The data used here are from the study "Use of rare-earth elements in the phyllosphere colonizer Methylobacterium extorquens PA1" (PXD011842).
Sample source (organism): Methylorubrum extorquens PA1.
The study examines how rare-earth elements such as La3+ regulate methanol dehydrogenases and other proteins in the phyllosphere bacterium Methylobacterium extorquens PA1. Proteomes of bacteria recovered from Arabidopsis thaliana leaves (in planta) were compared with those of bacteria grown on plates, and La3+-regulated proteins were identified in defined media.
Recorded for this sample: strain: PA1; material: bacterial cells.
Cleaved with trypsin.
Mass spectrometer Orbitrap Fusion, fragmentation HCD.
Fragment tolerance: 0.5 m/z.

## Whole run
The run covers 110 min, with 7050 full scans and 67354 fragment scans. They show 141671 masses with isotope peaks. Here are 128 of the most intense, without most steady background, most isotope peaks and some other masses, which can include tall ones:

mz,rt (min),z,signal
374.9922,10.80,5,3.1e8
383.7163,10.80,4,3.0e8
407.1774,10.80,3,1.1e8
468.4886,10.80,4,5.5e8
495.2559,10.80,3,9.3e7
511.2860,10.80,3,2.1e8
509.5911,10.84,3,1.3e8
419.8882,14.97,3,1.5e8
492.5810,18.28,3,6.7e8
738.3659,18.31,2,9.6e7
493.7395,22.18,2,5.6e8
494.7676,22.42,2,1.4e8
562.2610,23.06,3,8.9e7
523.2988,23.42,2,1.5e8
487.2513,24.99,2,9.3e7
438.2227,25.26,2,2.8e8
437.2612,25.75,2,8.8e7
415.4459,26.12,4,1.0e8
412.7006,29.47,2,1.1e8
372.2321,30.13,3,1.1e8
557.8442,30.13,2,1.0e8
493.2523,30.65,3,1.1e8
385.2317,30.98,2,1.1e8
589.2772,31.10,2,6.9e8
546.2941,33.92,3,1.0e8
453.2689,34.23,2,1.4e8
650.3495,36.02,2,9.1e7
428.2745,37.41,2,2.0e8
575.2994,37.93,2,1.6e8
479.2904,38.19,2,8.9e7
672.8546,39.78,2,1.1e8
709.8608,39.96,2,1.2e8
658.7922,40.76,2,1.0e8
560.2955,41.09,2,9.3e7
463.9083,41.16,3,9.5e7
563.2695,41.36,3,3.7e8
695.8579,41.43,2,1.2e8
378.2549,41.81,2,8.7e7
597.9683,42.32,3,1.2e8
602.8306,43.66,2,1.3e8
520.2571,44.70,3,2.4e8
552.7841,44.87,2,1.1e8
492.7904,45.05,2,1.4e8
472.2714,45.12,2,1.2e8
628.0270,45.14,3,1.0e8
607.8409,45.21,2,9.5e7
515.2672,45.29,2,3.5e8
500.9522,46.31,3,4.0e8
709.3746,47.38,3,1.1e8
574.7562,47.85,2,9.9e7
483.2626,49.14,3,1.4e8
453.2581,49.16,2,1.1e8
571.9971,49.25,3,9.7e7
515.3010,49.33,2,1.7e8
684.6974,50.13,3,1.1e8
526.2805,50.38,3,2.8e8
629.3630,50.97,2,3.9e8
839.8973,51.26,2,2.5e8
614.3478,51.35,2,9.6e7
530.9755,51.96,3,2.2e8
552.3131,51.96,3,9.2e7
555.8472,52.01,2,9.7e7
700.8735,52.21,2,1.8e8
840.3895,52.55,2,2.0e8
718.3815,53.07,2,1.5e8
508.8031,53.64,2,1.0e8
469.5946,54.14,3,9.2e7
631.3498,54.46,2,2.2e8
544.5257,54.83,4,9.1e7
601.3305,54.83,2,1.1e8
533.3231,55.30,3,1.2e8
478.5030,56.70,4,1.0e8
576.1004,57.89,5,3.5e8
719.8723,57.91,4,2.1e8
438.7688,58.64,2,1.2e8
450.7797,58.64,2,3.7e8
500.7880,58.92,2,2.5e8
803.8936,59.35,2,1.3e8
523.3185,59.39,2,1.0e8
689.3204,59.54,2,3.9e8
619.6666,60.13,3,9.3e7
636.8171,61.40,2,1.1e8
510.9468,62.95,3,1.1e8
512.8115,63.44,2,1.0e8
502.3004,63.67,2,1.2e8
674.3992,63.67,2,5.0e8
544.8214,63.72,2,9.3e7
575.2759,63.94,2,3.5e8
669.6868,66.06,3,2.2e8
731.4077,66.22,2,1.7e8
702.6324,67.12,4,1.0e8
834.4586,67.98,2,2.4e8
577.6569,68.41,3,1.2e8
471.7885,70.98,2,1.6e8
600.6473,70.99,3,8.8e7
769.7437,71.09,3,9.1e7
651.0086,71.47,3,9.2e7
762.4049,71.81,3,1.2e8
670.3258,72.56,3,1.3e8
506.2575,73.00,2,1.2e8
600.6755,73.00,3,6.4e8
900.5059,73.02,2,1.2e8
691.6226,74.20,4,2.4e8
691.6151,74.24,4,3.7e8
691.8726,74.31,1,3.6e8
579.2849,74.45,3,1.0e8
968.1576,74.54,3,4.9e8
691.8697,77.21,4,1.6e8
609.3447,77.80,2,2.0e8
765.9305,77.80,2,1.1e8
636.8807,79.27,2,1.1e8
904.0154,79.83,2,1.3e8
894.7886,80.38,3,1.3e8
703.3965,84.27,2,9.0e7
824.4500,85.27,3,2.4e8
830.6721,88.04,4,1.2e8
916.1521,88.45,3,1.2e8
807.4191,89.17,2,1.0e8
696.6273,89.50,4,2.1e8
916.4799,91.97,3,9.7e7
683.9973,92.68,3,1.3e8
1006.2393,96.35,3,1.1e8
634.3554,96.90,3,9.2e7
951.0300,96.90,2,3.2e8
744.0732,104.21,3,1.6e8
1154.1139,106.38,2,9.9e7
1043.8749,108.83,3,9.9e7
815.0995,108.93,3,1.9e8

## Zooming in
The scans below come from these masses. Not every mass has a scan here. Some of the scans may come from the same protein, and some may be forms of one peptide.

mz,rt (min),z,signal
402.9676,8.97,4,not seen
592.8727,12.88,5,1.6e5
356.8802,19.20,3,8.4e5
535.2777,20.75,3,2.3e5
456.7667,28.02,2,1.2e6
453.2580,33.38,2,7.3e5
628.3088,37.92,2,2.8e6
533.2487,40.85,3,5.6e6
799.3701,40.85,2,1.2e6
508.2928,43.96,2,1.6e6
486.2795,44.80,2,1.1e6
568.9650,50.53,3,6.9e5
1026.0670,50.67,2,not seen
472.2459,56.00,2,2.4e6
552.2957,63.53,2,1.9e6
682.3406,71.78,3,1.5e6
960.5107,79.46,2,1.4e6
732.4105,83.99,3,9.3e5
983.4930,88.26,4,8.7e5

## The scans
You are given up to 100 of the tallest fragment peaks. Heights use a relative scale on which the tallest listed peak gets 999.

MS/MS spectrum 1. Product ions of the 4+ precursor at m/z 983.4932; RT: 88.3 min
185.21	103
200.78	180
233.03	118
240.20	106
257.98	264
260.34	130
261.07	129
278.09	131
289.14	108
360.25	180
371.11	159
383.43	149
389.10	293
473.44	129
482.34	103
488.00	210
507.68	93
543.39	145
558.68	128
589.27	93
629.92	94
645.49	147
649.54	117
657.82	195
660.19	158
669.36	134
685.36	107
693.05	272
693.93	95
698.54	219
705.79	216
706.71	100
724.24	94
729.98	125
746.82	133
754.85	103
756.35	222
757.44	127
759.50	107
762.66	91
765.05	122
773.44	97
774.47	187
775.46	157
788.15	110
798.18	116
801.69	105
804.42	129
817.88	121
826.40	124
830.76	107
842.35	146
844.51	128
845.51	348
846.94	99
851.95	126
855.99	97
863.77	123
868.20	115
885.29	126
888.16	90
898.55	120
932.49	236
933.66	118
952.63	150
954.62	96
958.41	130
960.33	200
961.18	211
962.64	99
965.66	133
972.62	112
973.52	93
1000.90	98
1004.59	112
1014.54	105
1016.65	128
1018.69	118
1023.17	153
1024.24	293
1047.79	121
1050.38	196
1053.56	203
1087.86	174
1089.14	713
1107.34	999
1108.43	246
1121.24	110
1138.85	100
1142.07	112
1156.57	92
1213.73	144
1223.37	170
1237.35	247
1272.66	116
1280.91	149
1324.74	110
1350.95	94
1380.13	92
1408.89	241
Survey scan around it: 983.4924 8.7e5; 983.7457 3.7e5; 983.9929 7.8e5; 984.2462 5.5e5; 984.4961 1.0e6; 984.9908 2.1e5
Sequence: LFEQGSHVNEGDVLYKIDPAPYQVDLASAEATLANR (confidence 0.99)
Source protein: Efflux transporter periplasmic adaptor subunit (BK022_21470, A0A1S1NWL6, Methylorubrum extorquens)
Fragment matches: 261.07 is b2; 289.14 is y2; 360.25 is y3; 473.44 is y4; 645.49 is y6; 774.47 is y7; 845.51 is y8; 898.55 is b8; 932.49 is y9; 933.66 is y9 isotope; 965.66 is b17++; 1023.17 is b18++; 1107.34 is b20++; 1237.35 is b22++; 1350.95 is b24++

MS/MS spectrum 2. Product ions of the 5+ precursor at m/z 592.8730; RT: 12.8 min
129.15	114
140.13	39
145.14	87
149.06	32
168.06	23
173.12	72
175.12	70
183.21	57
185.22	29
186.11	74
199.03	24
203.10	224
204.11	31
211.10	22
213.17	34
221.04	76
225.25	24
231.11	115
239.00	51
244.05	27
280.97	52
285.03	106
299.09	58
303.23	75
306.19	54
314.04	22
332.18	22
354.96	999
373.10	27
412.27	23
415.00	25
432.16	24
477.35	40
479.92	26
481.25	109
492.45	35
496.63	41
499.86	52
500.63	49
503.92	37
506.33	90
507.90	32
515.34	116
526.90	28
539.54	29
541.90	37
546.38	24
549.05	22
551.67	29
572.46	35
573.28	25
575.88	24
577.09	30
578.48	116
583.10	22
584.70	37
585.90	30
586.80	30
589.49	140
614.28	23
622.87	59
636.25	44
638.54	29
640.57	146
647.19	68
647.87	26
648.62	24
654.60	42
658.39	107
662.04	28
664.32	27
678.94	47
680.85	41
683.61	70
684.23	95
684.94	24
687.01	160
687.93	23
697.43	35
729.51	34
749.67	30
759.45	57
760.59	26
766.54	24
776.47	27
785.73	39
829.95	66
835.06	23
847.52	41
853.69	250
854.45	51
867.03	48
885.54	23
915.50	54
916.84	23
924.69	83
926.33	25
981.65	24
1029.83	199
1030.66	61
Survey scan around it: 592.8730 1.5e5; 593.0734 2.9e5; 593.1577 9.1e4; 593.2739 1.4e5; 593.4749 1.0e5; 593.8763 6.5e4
Sequence: TETAADEGKPIDTDSHDTDGKETNEKR (confidence 0.99)
Source protein: Efflux transporter periplasmic adaptor subunit (BK022_21470, A0A1S1NWL6, Methylorubrum extorquens)
Fragment matches: 175.12 is y1; 203.10 is a2; 231.11 is b2; 303.23 is y2; 332.18 is b3; 481.25 is y8++; 506.33 is y13+++; 546.38 is y4; 578.48 is y15+++; 687.01 is y18+++; 776.47 is y6; 853.69 is y23+++; 924.69 is y16++; 1029.83 is y18++

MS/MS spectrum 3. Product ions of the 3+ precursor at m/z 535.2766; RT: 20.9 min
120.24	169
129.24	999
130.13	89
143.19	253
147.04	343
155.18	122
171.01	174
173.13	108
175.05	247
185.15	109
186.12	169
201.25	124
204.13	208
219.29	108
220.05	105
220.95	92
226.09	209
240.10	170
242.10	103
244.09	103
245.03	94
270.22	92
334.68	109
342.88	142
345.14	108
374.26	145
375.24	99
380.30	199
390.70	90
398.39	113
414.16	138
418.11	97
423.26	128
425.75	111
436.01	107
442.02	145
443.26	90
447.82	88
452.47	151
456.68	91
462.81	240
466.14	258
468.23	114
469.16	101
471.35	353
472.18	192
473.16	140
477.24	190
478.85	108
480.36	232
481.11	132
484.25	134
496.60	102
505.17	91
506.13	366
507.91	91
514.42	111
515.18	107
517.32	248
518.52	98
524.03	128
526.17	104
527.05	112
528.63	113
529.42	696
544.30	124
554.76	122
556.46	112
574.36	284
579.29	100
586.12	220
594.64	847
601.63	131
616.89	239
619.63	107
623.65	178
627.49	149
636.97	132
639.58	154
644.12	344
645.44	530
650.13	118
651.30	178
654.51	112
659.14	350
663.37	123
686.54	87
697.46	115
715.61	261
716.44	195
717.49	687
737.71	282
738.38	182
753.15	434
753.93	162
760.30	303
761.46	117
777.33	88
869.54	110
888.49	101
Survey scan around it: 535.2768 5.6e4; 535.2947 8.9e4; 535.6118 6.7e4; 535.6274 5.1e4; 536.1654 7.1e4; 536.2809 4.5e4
Sequence: unassigned

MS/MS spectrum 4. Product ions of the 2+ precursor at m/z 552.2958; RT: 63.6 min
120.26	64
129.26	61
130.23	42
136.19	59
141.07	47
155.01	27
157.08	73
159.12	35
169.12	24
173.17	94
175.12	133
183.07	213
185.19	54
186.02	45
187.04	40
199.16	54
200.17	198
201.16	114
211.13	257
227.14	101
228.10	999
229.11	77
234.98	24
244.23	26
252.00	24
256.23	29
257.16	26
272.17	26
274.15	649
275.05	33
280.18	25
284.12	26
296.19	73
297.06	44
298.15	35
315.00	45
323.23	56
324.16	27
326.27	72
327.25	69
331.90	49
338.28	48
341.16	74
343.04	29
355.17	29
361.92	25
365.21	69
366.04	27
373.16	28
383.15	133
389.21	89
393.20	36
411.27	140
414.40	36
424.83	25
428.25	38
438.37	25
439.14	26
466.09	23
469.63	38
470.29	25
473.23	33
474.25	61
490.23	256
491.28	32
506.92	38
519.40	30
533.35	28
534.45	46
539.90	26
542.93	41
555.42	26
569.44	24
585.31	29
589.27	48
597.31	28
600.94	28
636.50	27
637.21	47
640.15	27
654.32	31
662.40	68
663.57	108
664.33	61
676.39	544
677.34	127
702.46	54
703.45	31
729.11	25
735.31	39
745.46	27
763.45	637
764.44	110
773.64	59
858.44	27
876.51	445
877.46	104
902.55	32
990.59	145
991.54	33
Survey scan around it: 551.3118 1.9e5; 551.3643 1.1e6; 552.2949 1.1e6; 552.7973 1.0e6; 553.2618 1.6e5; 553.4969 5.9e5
Sequence: LNLSWTDVR (confidence 0.99)
Source protein: Efflux transporter periplasmic adaptor subunit (BK022_21470, A0A1S1NWL6, Methylorubrum extorquens)
Fragment matches: 157.08 is y1-H2O; 159.12 is imm. W; 175.12 is y1; 200.17 is a2; 211.13 is b2-NH3; 228.10 is b2; 274.15 is y2; 323.23 is b3-H2O; 341.16 is b3; 389.21 is y3; 411.27 is b4-NH3; 428.25 is b4; 473.23 is y4-NH3; 490.23 is y4; 491.28 is y4 isotope; 597.31 is b5-NH3; 676.39 is y5; 677.34 is y5 isotope; 745.46 is y6-H2O; 763.45 is y6; 764.44 is y6 isotope; 858.44 is y7-H2O; 876.51 is y7; 877.46 is y7 isotope; 990.59 is y8; 991.54 is y8 isotope

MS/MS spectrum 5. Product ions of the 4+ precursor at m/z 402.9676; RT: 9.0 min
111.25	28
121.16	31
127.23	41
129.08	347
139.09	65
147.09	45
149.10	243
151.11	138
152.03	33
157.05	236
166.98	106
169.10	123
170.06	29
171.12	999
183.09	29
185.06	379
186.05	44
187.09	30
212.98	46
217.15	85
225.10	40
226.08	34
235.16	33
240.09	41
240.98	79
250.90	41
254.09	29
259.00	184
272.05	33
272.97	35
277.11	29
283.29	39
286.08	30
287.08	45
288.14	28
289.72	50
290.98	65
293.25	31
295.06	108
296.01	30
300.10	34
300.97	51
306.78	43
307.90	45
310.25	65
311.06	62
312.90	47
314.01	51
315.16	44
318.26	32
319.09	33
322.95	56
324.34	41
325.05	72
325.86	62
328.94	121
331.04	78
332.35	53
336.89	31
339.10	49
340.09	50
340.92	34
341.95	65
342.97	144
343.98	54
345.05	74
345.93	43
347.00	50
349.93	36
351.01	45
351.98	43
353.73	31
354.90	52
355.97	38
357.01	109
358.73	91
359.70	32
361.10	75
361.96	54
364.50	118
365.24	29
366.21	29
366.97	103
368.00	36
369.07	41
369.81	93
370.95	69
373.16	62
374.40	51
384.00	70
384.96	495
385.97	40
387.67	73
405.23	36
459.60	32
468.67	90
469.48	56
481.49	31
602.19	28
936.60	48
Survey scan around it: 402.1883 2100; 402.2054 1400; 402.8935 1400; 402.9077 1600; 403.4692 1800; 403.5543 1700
Sequence: unassigned

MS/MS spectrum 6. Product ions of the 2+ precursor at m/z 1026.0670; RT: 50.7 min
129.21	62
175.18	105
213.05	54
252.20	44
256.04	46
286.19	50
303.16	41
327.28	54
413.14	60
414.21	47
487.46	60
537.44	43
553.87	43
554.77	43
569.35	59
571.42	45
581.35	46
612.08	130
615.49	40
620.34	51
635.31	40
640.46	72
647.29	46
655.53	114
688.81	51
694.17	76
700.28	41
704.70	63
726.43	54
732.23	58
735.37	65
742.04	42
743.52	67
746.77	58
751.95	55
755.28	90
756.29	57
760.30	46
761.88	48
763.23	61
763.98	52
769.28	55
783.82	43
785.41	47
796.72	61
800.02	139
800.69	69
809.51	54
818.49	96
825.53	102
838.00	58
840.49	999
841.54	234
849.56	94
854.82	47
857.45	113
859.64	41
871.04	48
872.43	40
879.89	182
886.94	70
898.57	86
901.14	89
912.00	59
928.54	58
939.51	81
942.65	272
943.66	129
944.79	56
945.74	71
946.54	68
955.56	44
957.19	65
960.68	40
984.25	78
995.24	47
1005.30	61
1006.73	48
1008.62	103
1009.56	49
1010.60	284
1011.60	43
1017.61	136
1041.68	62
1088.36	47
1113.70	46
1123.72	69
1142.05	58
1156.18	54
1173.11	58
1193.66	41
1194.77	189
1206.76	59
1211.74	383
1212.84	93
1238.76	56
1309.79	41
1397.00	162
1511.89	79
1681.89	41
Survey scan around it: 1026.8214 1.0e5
Sequence: IKQGIDSDAIAVPQQAIQR (confidence 0.99)
Source protein: Efflux transporter periplasmic adaptor subunit (BK022_21470, A0A1S1NWL6, Methylorubrum extorquens)
Fragment matches: 175.18 is y1; 286.19 is y2-NH3; 303.16 is y2; 487.46 is y4; 615.49 is y5; 655.53 is b6 or y12++; 726.43 is y6-NH3; 743.52 is y6; 818.49 is b16++; 840.49 is y7; 857.45 is b8; 928.54 is b9; 939.51 is y8; 1010.60 is y9; 1011.60 is y9 isotope; 1041.68 is b10; 1123.72 is y10; 1193.66 is b12-H2O; 1194.77 is y11; 1211.74 is b12; 1212.84 is b12 isotope; 1309.79 is y12; 1397.00 is y13; 1511.89 is y14; 1681.89 is y16

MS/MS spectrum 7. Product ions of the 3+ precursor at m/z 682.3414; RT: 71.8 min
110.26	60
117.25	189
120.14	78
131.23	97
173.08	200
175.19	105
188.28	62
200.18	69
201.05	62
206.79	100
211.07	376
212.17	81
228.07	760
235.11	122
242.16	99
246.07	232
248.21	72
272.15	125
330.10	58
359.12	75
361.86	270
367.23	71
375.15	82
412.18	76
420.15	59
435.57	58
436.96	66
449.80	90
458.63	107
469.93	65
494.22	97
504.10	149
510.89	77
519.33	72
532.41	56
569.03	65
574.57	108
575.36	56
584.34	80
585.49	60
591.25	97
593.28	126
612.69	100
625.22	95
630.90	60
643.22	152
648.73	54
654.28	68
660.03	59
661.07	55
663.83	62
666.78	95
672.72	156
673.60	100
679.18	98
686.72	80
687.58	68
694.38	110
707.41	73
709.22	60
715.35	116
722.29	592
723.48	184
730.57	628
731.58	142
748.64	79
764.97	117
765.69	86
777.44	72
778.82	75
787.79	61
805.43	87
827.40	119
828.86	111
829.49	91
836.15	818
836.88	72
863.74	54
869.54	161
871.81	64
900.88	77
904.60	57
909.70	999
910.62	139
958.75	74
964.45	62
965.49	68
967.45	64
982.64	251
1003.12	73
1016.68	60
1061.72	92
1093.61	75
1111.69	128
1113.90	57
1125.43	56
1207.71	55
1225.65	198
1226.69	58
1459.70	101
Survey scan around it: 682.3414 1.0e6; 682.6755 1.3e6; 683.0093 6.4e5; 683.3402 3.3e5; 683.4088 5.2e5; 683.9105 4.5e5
Sequence: VQFPNPHNELFPGMYVR (confidence 0.99)
Source protein: Efflux transporter periplasmic adaptor subunit (BK022_21470, A0A1S1NWL6, Methylorubrum extorquens)
Fragment matches: 110.26 is imm. H; 120.14 is imm. F; 175.19 is y1; 200.18 is a2; 211.07 is b2-NH3; 228.07 is b2; 361.86 is y6++; 375.15 is b3; 532.41 is b9++; 625.22 is y5; 722.29 is y6; 723.48 is y6 isotope; 730.57 is y12++; 836.15 is y14++; 869.54 is y7; 909.70 is y15++; 982.64 is y8; 1093.61 is y9-H2O; 1111.69 is y9; 1225.65 is y10; 1226.69 is y10 isotope; 1459.70 is y12

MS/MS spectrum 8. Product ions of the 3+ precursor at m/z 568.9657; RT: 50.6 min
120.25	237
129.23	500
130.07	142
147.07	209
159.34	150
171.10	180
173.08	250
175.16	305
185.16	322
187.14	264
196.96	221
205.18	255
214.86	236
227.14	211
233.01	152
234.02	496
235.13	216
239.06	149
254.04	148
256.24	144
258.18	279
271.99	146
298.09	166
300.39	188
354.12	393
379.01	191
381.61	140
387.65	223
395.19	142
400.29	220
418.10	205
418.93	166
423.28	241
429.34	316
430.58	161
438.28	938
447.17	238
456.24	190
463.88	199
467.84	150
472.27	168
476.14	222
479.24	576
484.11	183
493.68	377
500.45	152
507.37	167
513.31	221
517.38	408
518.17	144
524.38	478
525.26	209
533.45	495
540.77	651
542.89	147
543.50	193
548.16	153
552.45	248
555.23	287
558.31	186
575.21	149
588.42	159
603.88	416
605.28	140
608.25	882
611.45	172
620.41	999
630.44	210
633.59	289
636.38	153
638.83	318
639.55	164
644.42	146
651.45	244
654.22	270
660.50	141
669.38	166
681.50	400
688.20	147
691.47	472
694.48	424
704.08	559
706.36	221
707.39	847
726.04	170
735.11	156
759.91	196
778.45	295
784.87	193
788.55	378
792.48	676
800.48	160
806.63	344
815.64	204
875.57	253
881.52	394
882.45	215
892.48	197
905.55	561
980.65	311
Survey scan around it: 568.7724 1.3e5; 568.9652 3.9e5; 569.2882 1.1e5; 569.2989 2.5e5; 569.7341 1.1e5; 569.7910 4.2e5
Sequence: EGLEGGEKVVVEGFQK (confidence 0.99)
Source protein: Efflux transporter periplasmic adaptor subunit (BK022_21470, A0A1S1NWL6, Methylorubrum extorquens)
Fragment matches: 147.07 is y1; 187.14 is b2; 258.18 is y2-NH3; 429.34 is b4; 479.24 is y4; 517.38 is y9++; 608.25 is y5; 638.83 is y12++; 707.39 is y6; 759.91 is y14++; 788.55 is y15++; 800.48 is b8; 806.63 is y7; 905.55 is y8

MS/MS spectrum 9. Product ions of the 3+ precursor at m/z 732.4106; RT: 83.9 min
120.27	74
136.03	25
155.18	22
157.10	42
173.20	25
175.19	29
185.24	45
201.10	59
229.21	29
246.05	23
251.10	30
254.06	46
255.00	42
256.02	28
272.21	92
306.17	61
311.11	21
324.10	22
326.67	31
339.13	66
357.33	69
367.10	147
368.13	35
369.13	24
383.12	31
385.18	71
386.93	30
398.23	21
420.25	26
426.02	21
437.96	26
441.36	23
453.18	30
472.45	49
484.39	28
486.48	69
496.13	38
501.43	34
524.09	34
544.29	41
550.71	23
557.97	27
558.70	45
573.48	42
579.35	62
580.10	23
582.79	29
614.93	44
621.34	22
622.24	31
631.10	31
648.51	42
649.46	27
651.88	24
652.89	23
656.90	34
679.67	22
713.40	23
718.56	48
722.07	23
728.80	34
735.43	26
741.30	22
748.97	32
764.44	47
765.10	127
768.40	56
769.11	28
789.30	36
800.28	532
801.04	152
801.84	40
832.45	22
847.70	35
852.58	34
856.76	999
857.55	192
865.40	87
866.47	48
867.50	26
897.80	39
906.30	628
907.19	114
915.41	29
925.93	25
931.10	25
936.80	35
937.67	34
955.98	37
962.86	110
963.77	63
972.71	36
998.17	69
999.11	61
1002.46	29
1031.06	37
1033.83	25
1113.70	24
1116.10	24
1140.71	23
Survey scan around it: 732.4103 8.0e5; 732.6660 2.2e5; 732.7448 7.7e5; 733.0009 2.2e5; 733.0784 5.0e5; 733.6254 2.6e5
Sequence: EAALVLANQQADRLETLLAR (confidence 0.99)
Source protein: Efflux transporter periplasmic adaptor subunit (BK022_21470, A0A1S1NWL6, Methylorubrum extorquens)
Fragment matches: 175.19 is y1; 201.10 is b2; 272.21 is b3; 367.10 is b4-H2O; 368.13 is b4-H2O isotope; 385.18 is b4; 472.45 is y4; 484.39 is b5; 573.48 is y5; 800.28 is y14++; 856.76 is y15++; 906.30 is y16++; 962.86 is y17++

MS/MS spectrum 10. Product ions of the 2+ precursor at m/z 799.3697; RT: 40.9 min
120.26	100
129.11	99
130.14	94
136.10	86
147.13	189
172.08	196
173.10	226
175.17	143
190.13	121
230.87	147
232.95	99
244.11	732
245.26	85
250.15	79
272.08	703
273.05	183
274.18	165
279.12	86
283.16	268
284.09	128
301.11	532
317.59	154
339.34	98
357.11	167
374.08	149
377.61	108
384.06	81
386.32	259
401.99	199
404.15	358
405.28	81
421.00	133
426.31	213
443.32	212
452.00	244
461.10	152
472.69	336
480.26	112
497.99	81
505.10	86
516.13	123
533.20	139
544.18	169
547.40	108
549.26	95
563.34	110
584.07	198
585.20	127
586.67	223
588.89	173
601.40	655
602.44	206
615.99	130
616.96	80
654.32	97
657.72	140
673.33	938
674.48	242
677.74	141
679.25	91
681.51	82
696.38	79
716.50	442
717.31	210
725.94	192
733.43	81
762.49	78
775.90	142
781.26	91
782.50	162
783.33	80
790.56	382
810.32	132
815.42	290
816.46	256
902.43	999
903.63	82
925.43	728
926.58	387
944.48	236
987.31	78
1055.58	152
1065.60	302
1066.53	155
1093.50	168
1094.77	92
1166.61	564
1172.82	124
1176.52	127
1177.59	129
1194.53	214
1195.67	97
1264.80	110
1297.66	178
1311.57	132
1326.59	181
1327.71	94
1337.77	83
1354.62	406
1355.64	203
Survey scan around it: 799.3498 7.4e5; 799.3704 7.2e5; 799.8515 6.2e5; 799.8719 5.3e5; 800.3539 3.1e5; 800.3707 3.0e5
Sequence: FYDLDRDPATC(+57.02)PK (confidence 0.99)
Source protein: TIGR02300 family protein (KEC54_12095, A0A1P8QV39, Methylorubrum extorquens)
Fragment matches: 129.11 is y1-H2O; 136.10 is imm. Y; 147.13 is y1; 244.11 is y2; 283.16 is a2; 404.15 is y3; 405.28 is y3 isotope; 426.31 is b3; 472.69 is y8++; 505.10 is y4; 654.32 is b5; 673.33 is y6; 674.48 is y6 isotope; 725.94 is y12++; 790.56 is precursor-H2O++; 810.32 is b6; 925.43 is b7; 926.58 is b7 isotope; 944.48 is y8; 1093.50 is b9; 1176.52 is b10-H2O; 1194.53 is b10; 1195.67 is b10 isotope; 1326.59 is a11; 1354.62 is b11; 1355.64 is b11 isotope

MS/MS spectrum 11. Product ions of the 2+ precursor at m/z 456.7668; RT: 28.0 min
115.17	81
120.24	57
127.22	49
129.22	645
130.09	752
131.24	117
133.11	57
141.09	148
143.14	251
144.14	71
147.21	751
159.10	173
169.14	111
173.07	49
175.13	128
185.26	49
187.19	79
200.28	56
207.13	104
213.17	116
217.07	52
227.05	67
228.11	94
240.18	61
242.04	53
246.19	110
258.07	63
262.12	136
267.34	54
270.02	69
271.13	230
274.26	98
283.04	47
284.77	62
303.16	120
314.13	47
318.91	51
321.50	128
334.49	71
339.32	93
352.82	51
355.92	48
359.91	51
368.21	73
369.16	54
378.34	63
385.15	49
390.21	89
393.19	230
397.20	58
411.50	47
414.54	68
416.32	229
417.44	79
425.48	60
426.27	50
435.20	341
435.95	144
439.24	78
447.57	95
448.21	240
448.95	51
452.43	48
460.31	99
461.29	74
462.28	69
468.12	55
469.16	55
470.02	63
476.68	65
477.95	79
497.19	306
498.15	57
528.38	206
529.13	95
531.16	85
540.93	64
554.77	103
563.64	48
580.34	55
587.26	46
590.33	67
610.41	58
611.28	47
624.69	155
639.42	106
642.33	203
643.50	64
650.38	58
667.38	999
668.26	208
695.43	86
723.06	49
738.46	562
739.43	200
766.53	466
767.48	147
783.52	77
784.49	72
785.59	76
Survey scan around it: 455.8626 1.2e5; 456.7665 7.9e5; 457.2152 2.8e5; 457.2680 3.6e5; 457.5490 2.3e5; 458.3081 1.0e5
Sequence: (+43.01)-ARPELGVK (confidence 0.80)
Source protein: TIGR02300 family protein (KEC54_12095, A0A1P8QV39, Methylorubrum extorquens), if the peptide is right
Fragment matches: 115.17 is b1; 129.22 is y1-H2O; 130.09 is y1-NH3; 147.21 is y1; 228.11 is y2-H2O; 246.19 is y2; 271.13 is b2; 303.16 is y3; 368.21 is b3; 416.32 is y4; 417.44 is y4 isotope; 497.19 is b4; 498.15 is b4 isotope; 610.41 is b5; 642.33 is y6; 643.50 is y6 isotope; 650.38 is b6-NH3; 667.38 is b6; 668.26 is b6 isotope; 766.53 is b7; 767.48 is b7 isotope

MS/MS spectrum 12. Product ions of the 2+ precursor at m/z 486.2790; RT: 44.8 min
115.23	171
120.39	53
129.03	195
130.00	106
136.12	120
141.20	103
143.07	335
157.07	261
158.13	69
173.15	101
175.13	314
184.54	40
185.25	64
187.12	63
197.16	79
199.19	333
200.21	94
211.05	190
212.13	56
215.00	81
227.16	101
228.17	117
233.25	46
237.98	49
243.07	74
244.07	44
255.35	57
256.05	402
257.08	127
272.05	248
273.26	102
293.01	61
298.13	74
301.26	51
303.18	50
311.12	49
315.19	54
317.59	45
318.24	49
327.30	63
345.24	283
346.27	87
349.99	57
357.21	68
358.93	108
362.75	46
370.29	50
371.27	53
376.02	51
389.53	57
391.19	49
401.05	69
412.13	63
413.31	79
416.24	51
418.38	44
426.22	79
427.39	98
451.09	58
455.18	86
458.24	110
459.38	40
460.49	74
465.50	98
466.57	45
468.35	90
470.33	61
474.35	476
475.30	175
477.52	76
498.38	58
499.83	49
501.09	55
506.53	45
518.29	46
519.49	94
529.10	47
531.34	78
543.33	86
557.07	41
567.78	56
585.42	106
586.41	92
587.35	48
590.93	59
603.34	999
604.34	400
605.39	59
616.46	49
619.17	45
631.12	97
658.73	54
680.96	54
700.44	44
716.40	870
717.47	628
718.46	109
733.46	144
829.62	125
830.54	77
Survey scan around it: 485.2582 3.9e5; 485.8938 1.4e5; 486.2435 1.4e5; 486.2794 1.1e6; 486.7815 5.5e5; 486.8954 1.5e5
Sequence: AAILEEGLR (confidence 0.99)
Source protein: ANTAR domain-containing protein (BK022_01320, A0A1S1PAY7, Methylorubrum extorquens)
Fragment matches: 115.23 is a2; 143.07 is b2; 157.07 is y1-H2O; 175.13 is y1; 228.17 is a3; 256.05 is b3; 345.24 is y3; 358.93 is y6++; 474.35 is y4; 475.30 is y4 isotope; 498.38 is b5; 603.34 is y5; 604.34 is y5 isotope; 716.40 is y6; 829.62 is y7; 830.54 is y7 isotope

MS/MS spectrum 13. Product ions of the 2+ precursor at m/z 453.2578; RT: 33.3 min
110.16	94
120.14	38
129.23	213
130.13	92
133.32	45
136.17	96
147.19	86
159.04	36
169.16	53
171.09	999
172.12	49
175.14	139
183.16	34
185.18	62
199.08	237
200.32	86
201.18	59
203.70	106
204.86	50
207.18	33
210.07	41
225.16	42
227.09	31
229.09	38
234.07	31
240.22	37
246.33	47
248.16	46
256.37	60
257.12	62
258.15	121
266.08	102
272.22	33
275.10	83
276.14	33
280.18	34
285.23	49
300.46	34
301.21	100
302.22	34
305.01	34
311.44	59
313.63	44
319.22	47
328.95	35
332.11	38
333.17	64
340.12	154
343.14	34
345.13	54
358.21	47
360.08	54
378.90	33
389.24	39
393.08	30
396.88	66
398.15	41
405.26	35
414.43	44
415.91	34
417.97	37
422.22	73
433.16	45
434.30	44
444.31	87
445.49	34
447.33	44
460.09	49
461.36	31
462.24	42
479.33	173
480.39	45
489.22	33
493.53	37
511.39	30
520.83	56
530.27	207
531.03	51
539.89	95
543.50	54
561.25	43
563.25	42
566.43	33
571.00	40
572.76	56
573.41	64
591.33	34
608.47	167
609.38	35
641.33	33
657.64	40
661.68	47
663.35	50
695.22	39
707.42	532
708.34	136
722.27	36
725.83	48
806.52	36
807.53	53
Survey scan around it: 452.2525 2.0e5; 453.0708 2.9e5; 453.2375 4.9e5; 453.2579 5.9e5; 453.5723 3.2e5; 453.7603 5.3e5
Against scan 8, this peptide measures about 799.37 Da lighter. The peaks in common include that scan's y1, y4, y5, y6 and y7.
Sequence: VVVEGFQK (confidence 0.99)
Source protein: Efflux transporter periplasmic adaptor subunit (BK022_21470, A0A1S1NWL6, Methylorubrum extorquens)
Fragment matches: 120.14 is imm. F; 129.23 is y1-H2O; 147.19 is y1; 171.09 is a2; 199.08 is b2; 258.15 is y2-NH3; 275.10 is y2; 280.18 is b3-H2O; 422.22 is y3; 444.31 is precursor-H2O++; 479.33 is y4; 480.39 is y4 isotope; 608.47 is y5; 609.38 is y5 isotope; 707.42 is y6; 708.34 is y6 isotope; 806.52 is y7

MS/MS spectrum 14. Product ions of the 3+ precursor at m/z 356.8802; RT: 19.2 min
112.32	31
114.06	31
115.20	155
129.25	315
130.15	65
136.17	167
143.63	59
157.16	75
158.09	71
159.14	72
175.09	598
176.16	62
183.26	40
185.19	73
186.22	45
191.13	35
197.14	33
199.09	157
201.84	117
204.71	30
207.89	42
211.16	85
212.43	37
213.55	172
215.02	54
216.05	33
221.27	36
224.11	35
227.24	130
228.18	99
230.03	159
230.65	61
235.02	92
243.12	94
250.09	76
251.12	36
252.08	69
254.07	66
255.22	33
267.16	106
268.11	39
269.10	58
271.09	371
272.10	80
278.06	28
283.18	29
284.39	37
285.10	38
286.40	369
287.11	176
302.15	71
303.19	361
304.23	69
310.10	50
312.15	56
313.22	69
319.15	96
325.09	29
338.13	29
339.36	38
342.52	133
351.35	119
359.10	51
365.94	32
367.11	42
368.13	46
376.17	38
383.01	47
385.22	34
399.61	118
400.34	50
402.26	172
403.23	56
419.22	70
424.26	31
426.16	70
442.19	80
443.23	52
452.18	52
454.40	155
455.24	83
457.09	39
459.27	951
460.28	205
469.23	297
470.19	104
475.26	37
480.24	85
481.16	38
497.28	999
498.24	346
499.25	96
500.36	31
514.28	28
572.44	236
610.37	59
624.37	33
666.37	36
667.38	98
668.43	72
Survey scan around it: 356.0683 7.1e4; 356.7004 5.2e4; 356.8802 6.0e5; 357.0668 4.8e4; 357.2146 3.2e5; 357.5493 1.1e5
Sequence: (+43.01)-ARPELGVKR (confidence 0.80)
Source protein: TIGR02300 family protein (KEC54_12095, A0A1P8QV39, Methylorubrum extorquens), if the peptide is right
Fragment matches: 136.17 is b2++; 175.09 is y1; 201.84 is y3++; 230.03 is y4++; 243.12 is a2; 267.16 is y7+++; 271.09 is b2; 286.40 is y5++; 303.19 is y2; 319.15 is y8+++; 351.35 is y6++; 368.13 is b3; 399.61 is y7++; 402.26 is y3; 403.23 is y3 isotope; 459.27 is y4; 460.28 is y4 isotope; 497.28 is b4; 498.24 is b4 isotope; 572.44 is y5; 610.37 is b5; 667.38 is b6

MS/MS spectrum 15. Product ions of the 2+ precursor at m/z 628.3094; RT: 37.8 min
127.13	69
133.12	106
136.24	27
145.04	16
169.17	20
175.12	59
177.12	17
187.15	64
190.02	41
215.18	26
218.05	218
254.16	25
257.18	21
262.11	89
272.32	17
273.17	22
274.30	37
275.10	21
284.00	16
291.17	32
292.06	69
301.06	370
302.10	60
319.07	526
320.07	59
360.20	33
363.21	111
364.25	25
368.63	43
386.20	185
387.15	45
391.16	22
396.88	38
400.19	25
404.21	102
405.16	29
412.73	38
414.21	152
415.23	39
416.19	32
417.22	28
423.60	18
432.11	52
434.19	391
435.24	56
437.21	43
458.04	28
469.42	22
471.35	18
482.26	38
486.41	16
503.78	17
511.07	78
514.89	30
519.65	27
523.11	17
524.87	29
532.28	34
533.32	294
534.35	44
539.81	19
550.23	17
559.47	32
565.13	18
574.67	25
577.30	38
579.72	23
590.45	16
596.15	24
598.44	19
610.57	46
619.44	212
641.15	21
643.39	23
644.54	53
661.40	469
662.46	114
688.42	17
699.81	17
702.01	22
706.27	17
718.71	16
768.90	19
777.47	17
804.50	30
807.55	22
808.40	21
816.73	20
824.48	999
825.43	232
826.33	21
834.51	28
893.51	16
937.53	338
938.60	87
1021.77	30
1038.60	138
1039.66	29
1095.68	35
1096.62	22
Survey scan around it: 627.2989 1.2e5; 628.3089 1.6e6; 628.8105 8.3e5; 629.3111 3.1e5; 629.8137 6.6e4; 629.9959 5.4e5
Sequence: C(+57.02)GTIYQVATSR (confidence 0.99)
Source protein: TIGR02300 family protein (KEC54_12095, A0A1P8QV39, Methylorubrum extorquens)
Fragment matches: 133.12 is a1; 136.24 is imm. Y; 175.12 is y1; 190.02 is a2; 218.05 is b2; 262.11 is y2; 291.17 is a3; 301.06 is b3-H2O; 319.07 is b3; 363.21 is y3; 364.25 is y3 isotope; 404.21 is a4; 412.73 is y7++; 414.21 is b4-H2O; 415.23 is b4-H2O isotope; 432.11 is b4; 434.19 is y4; 435.24 is y4 isotope; 533.32 is y5; 534.35 is y5 isotope; 577.30 is b5-H2O; 619.44 is precursor-H2O++; 643.39 is y6-H2O; 661.40 is y6; 662.46 is y6 isotope; 824.48 is y7; 825.43 is y7 isotope; 937.53 is y8; 938.60 is y8 isotope; 1038.60 is y9; 1039.66 is y9 isotope; 1095.68 is y10; 1096.62 is y10 isotope

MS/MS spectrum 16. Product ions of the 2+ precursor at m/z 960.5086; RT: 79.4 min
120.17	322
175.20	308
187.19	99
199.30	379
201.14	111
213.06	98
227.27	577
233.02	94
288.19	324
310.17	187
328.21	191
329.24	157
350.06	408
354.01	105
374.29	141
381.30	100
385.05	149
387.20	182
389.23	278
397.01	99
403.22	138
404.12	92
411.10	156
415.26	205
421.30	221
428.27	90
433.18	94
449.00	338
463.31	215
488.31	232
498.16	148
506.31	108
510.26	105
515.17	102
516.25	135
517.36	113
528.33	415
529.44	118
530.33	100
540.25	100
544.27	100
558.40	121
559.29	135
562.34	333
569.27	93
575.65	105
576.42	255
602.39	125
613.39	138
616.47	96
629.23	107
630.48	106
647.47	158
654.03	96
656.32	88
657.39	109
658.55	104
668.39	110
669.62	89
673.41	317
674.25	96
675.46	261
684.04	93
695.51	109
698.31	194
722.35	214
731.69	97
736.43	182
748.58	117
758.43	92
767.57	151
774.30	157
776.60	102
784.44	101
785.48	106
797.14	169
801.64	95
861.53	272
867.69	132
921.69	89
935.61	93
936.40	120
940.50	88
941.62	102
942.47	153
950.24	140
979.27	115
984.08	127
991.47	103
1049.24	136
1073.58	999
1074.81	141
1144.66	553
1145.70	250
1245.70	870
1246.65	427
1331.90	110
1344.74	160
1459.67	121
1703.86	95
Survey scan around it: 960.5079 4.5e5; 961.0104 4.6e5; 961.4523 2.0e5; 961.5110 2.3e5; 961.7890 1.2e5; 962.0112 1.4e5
Sequence: LLFSDVTADPSTGQVTLR (confidence 0.99)
Source protein: Efflux transporter periplasmic adaptor subunit (BK022_21470, A0A1S1NWL6, Methylorubrum extorquens)
Fragment matches: 120.17 is imm. F; 175.20 is y1; 199.30 is a2; 227.27 is b2; 288.19 is y2; 374.29 is b3; 389.23 is y3; 488.31 is y4; 528.33 is y10-H2O++; 558.40 is b5-H2O; 576.42 is b5; 616.47 is y5; 647.47 is a6; 657.39 is b6-H2O; 673.41 is y6; 674.25 is y6 isotope; 675.46 is b6; 758.43 is b7-H2O; 776.60 is b7; 861.53 is y8; 1073.58 is y10; 1144.66 is y11; 1145.70 is y11 isotope; 1245.70 is y12; 1246.65 is y12 isotope; 1344.74 is y13; 1459.67 is y14

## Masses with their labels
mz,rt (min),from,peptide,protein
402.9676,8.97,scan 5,unlabelled,-
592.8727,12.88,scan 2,TETAADEGKPIDTDSHDTDGKETNEKR,Efflux transporter periplasmic adaptor subunit (A0A1S1NWL6)
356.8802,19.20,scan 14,(+43.01)-ARPELGVKR (uncertain),"TIGR02300 family protein (A0A1P8QV39), if the peptide is right"
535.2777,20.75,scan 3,unlabelled,-
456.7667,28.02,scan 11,(+43.01)-ARPELGVK (uncertain),"TIGR02300 family protein (A0A1P8QV39), if the peptide is right"
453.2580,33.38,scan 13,VVVEGFQK,Efflux transporter periplasmic adaptor subunit (A0A1S1NWL6)
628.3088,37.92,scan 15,C(+57.02)GTIYQVATSR,TIGR02300 family protein (A0A1P8QV39)
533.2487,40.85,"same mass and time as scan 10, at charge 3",FYDLDRDPATC(+57.02)PK,TIGR02300 family protein (A0A1P8QV39)
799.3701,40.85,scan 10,FYDLDRDPATC(+57.02)PK,TIGR02300 family protein (A0A1P8QV39)
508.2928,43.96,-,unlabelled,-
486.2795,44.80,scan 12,AAILEEGLR,ANTAR domain-containing protein (A0A1S1PAY7)
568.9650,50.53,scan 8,EGLEGGEKVVVEGFQK,Efflux transporter periplasmic adaptor subunit (A0A1S1NWL6)
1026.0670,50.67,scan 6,IKQGIDSDAIAVPQQAIQR,Efflux transporter periplasmic adaptor subunit (A0A1S1NWL6)
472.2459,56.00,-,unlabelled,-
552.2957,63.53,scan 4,LNLSWTDVR,Efflux transporter periplasmic adaptor subunit (A0A1S1NWL6)
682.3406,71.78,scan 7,VQFPNPHNELFPGMYVR,Efflux transporter periplasmic adaptor subunit (A0A1S1NWL6)
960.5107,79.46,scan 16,LLFSDVTADPSTGQVTLR,Efflux transporter periplasmic adaptor subunit (A0A1S1NWL6)
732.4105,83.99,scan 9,EAALVLANQQADRLETLLAR,Efflux transporter periplasmic adaptor subunit (A0A1S1NWL6)
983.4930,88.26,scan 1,LFEQGSHVNEGDVLYKIDPAPYQVDLASAEATLANR,Efflux transporter periplasmic adaptor subunit (A0A1S1NWL6)

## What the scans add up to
- Scans 1, 2, 4, 6, 7, 8, 9, 13 and 16: 9 peptides of Efflux transporter periplasmic adaptor subunit (BK022_21470, A0A1S1NWL6, Methylorubrum extorquens). These scans cover residues 98-153, 187-195, 279-313, 316-334, 370-385 and 399-425 of its 441 residues.
- Scans 10 and 15: 2 peptides of TIGR02300 family protein (KEC54_12095, A0A1P8QV39, Methylorubrum extorquens). These scans cover residues 19-42 of its 125 residues. Scans 11 and 14 may belong here too.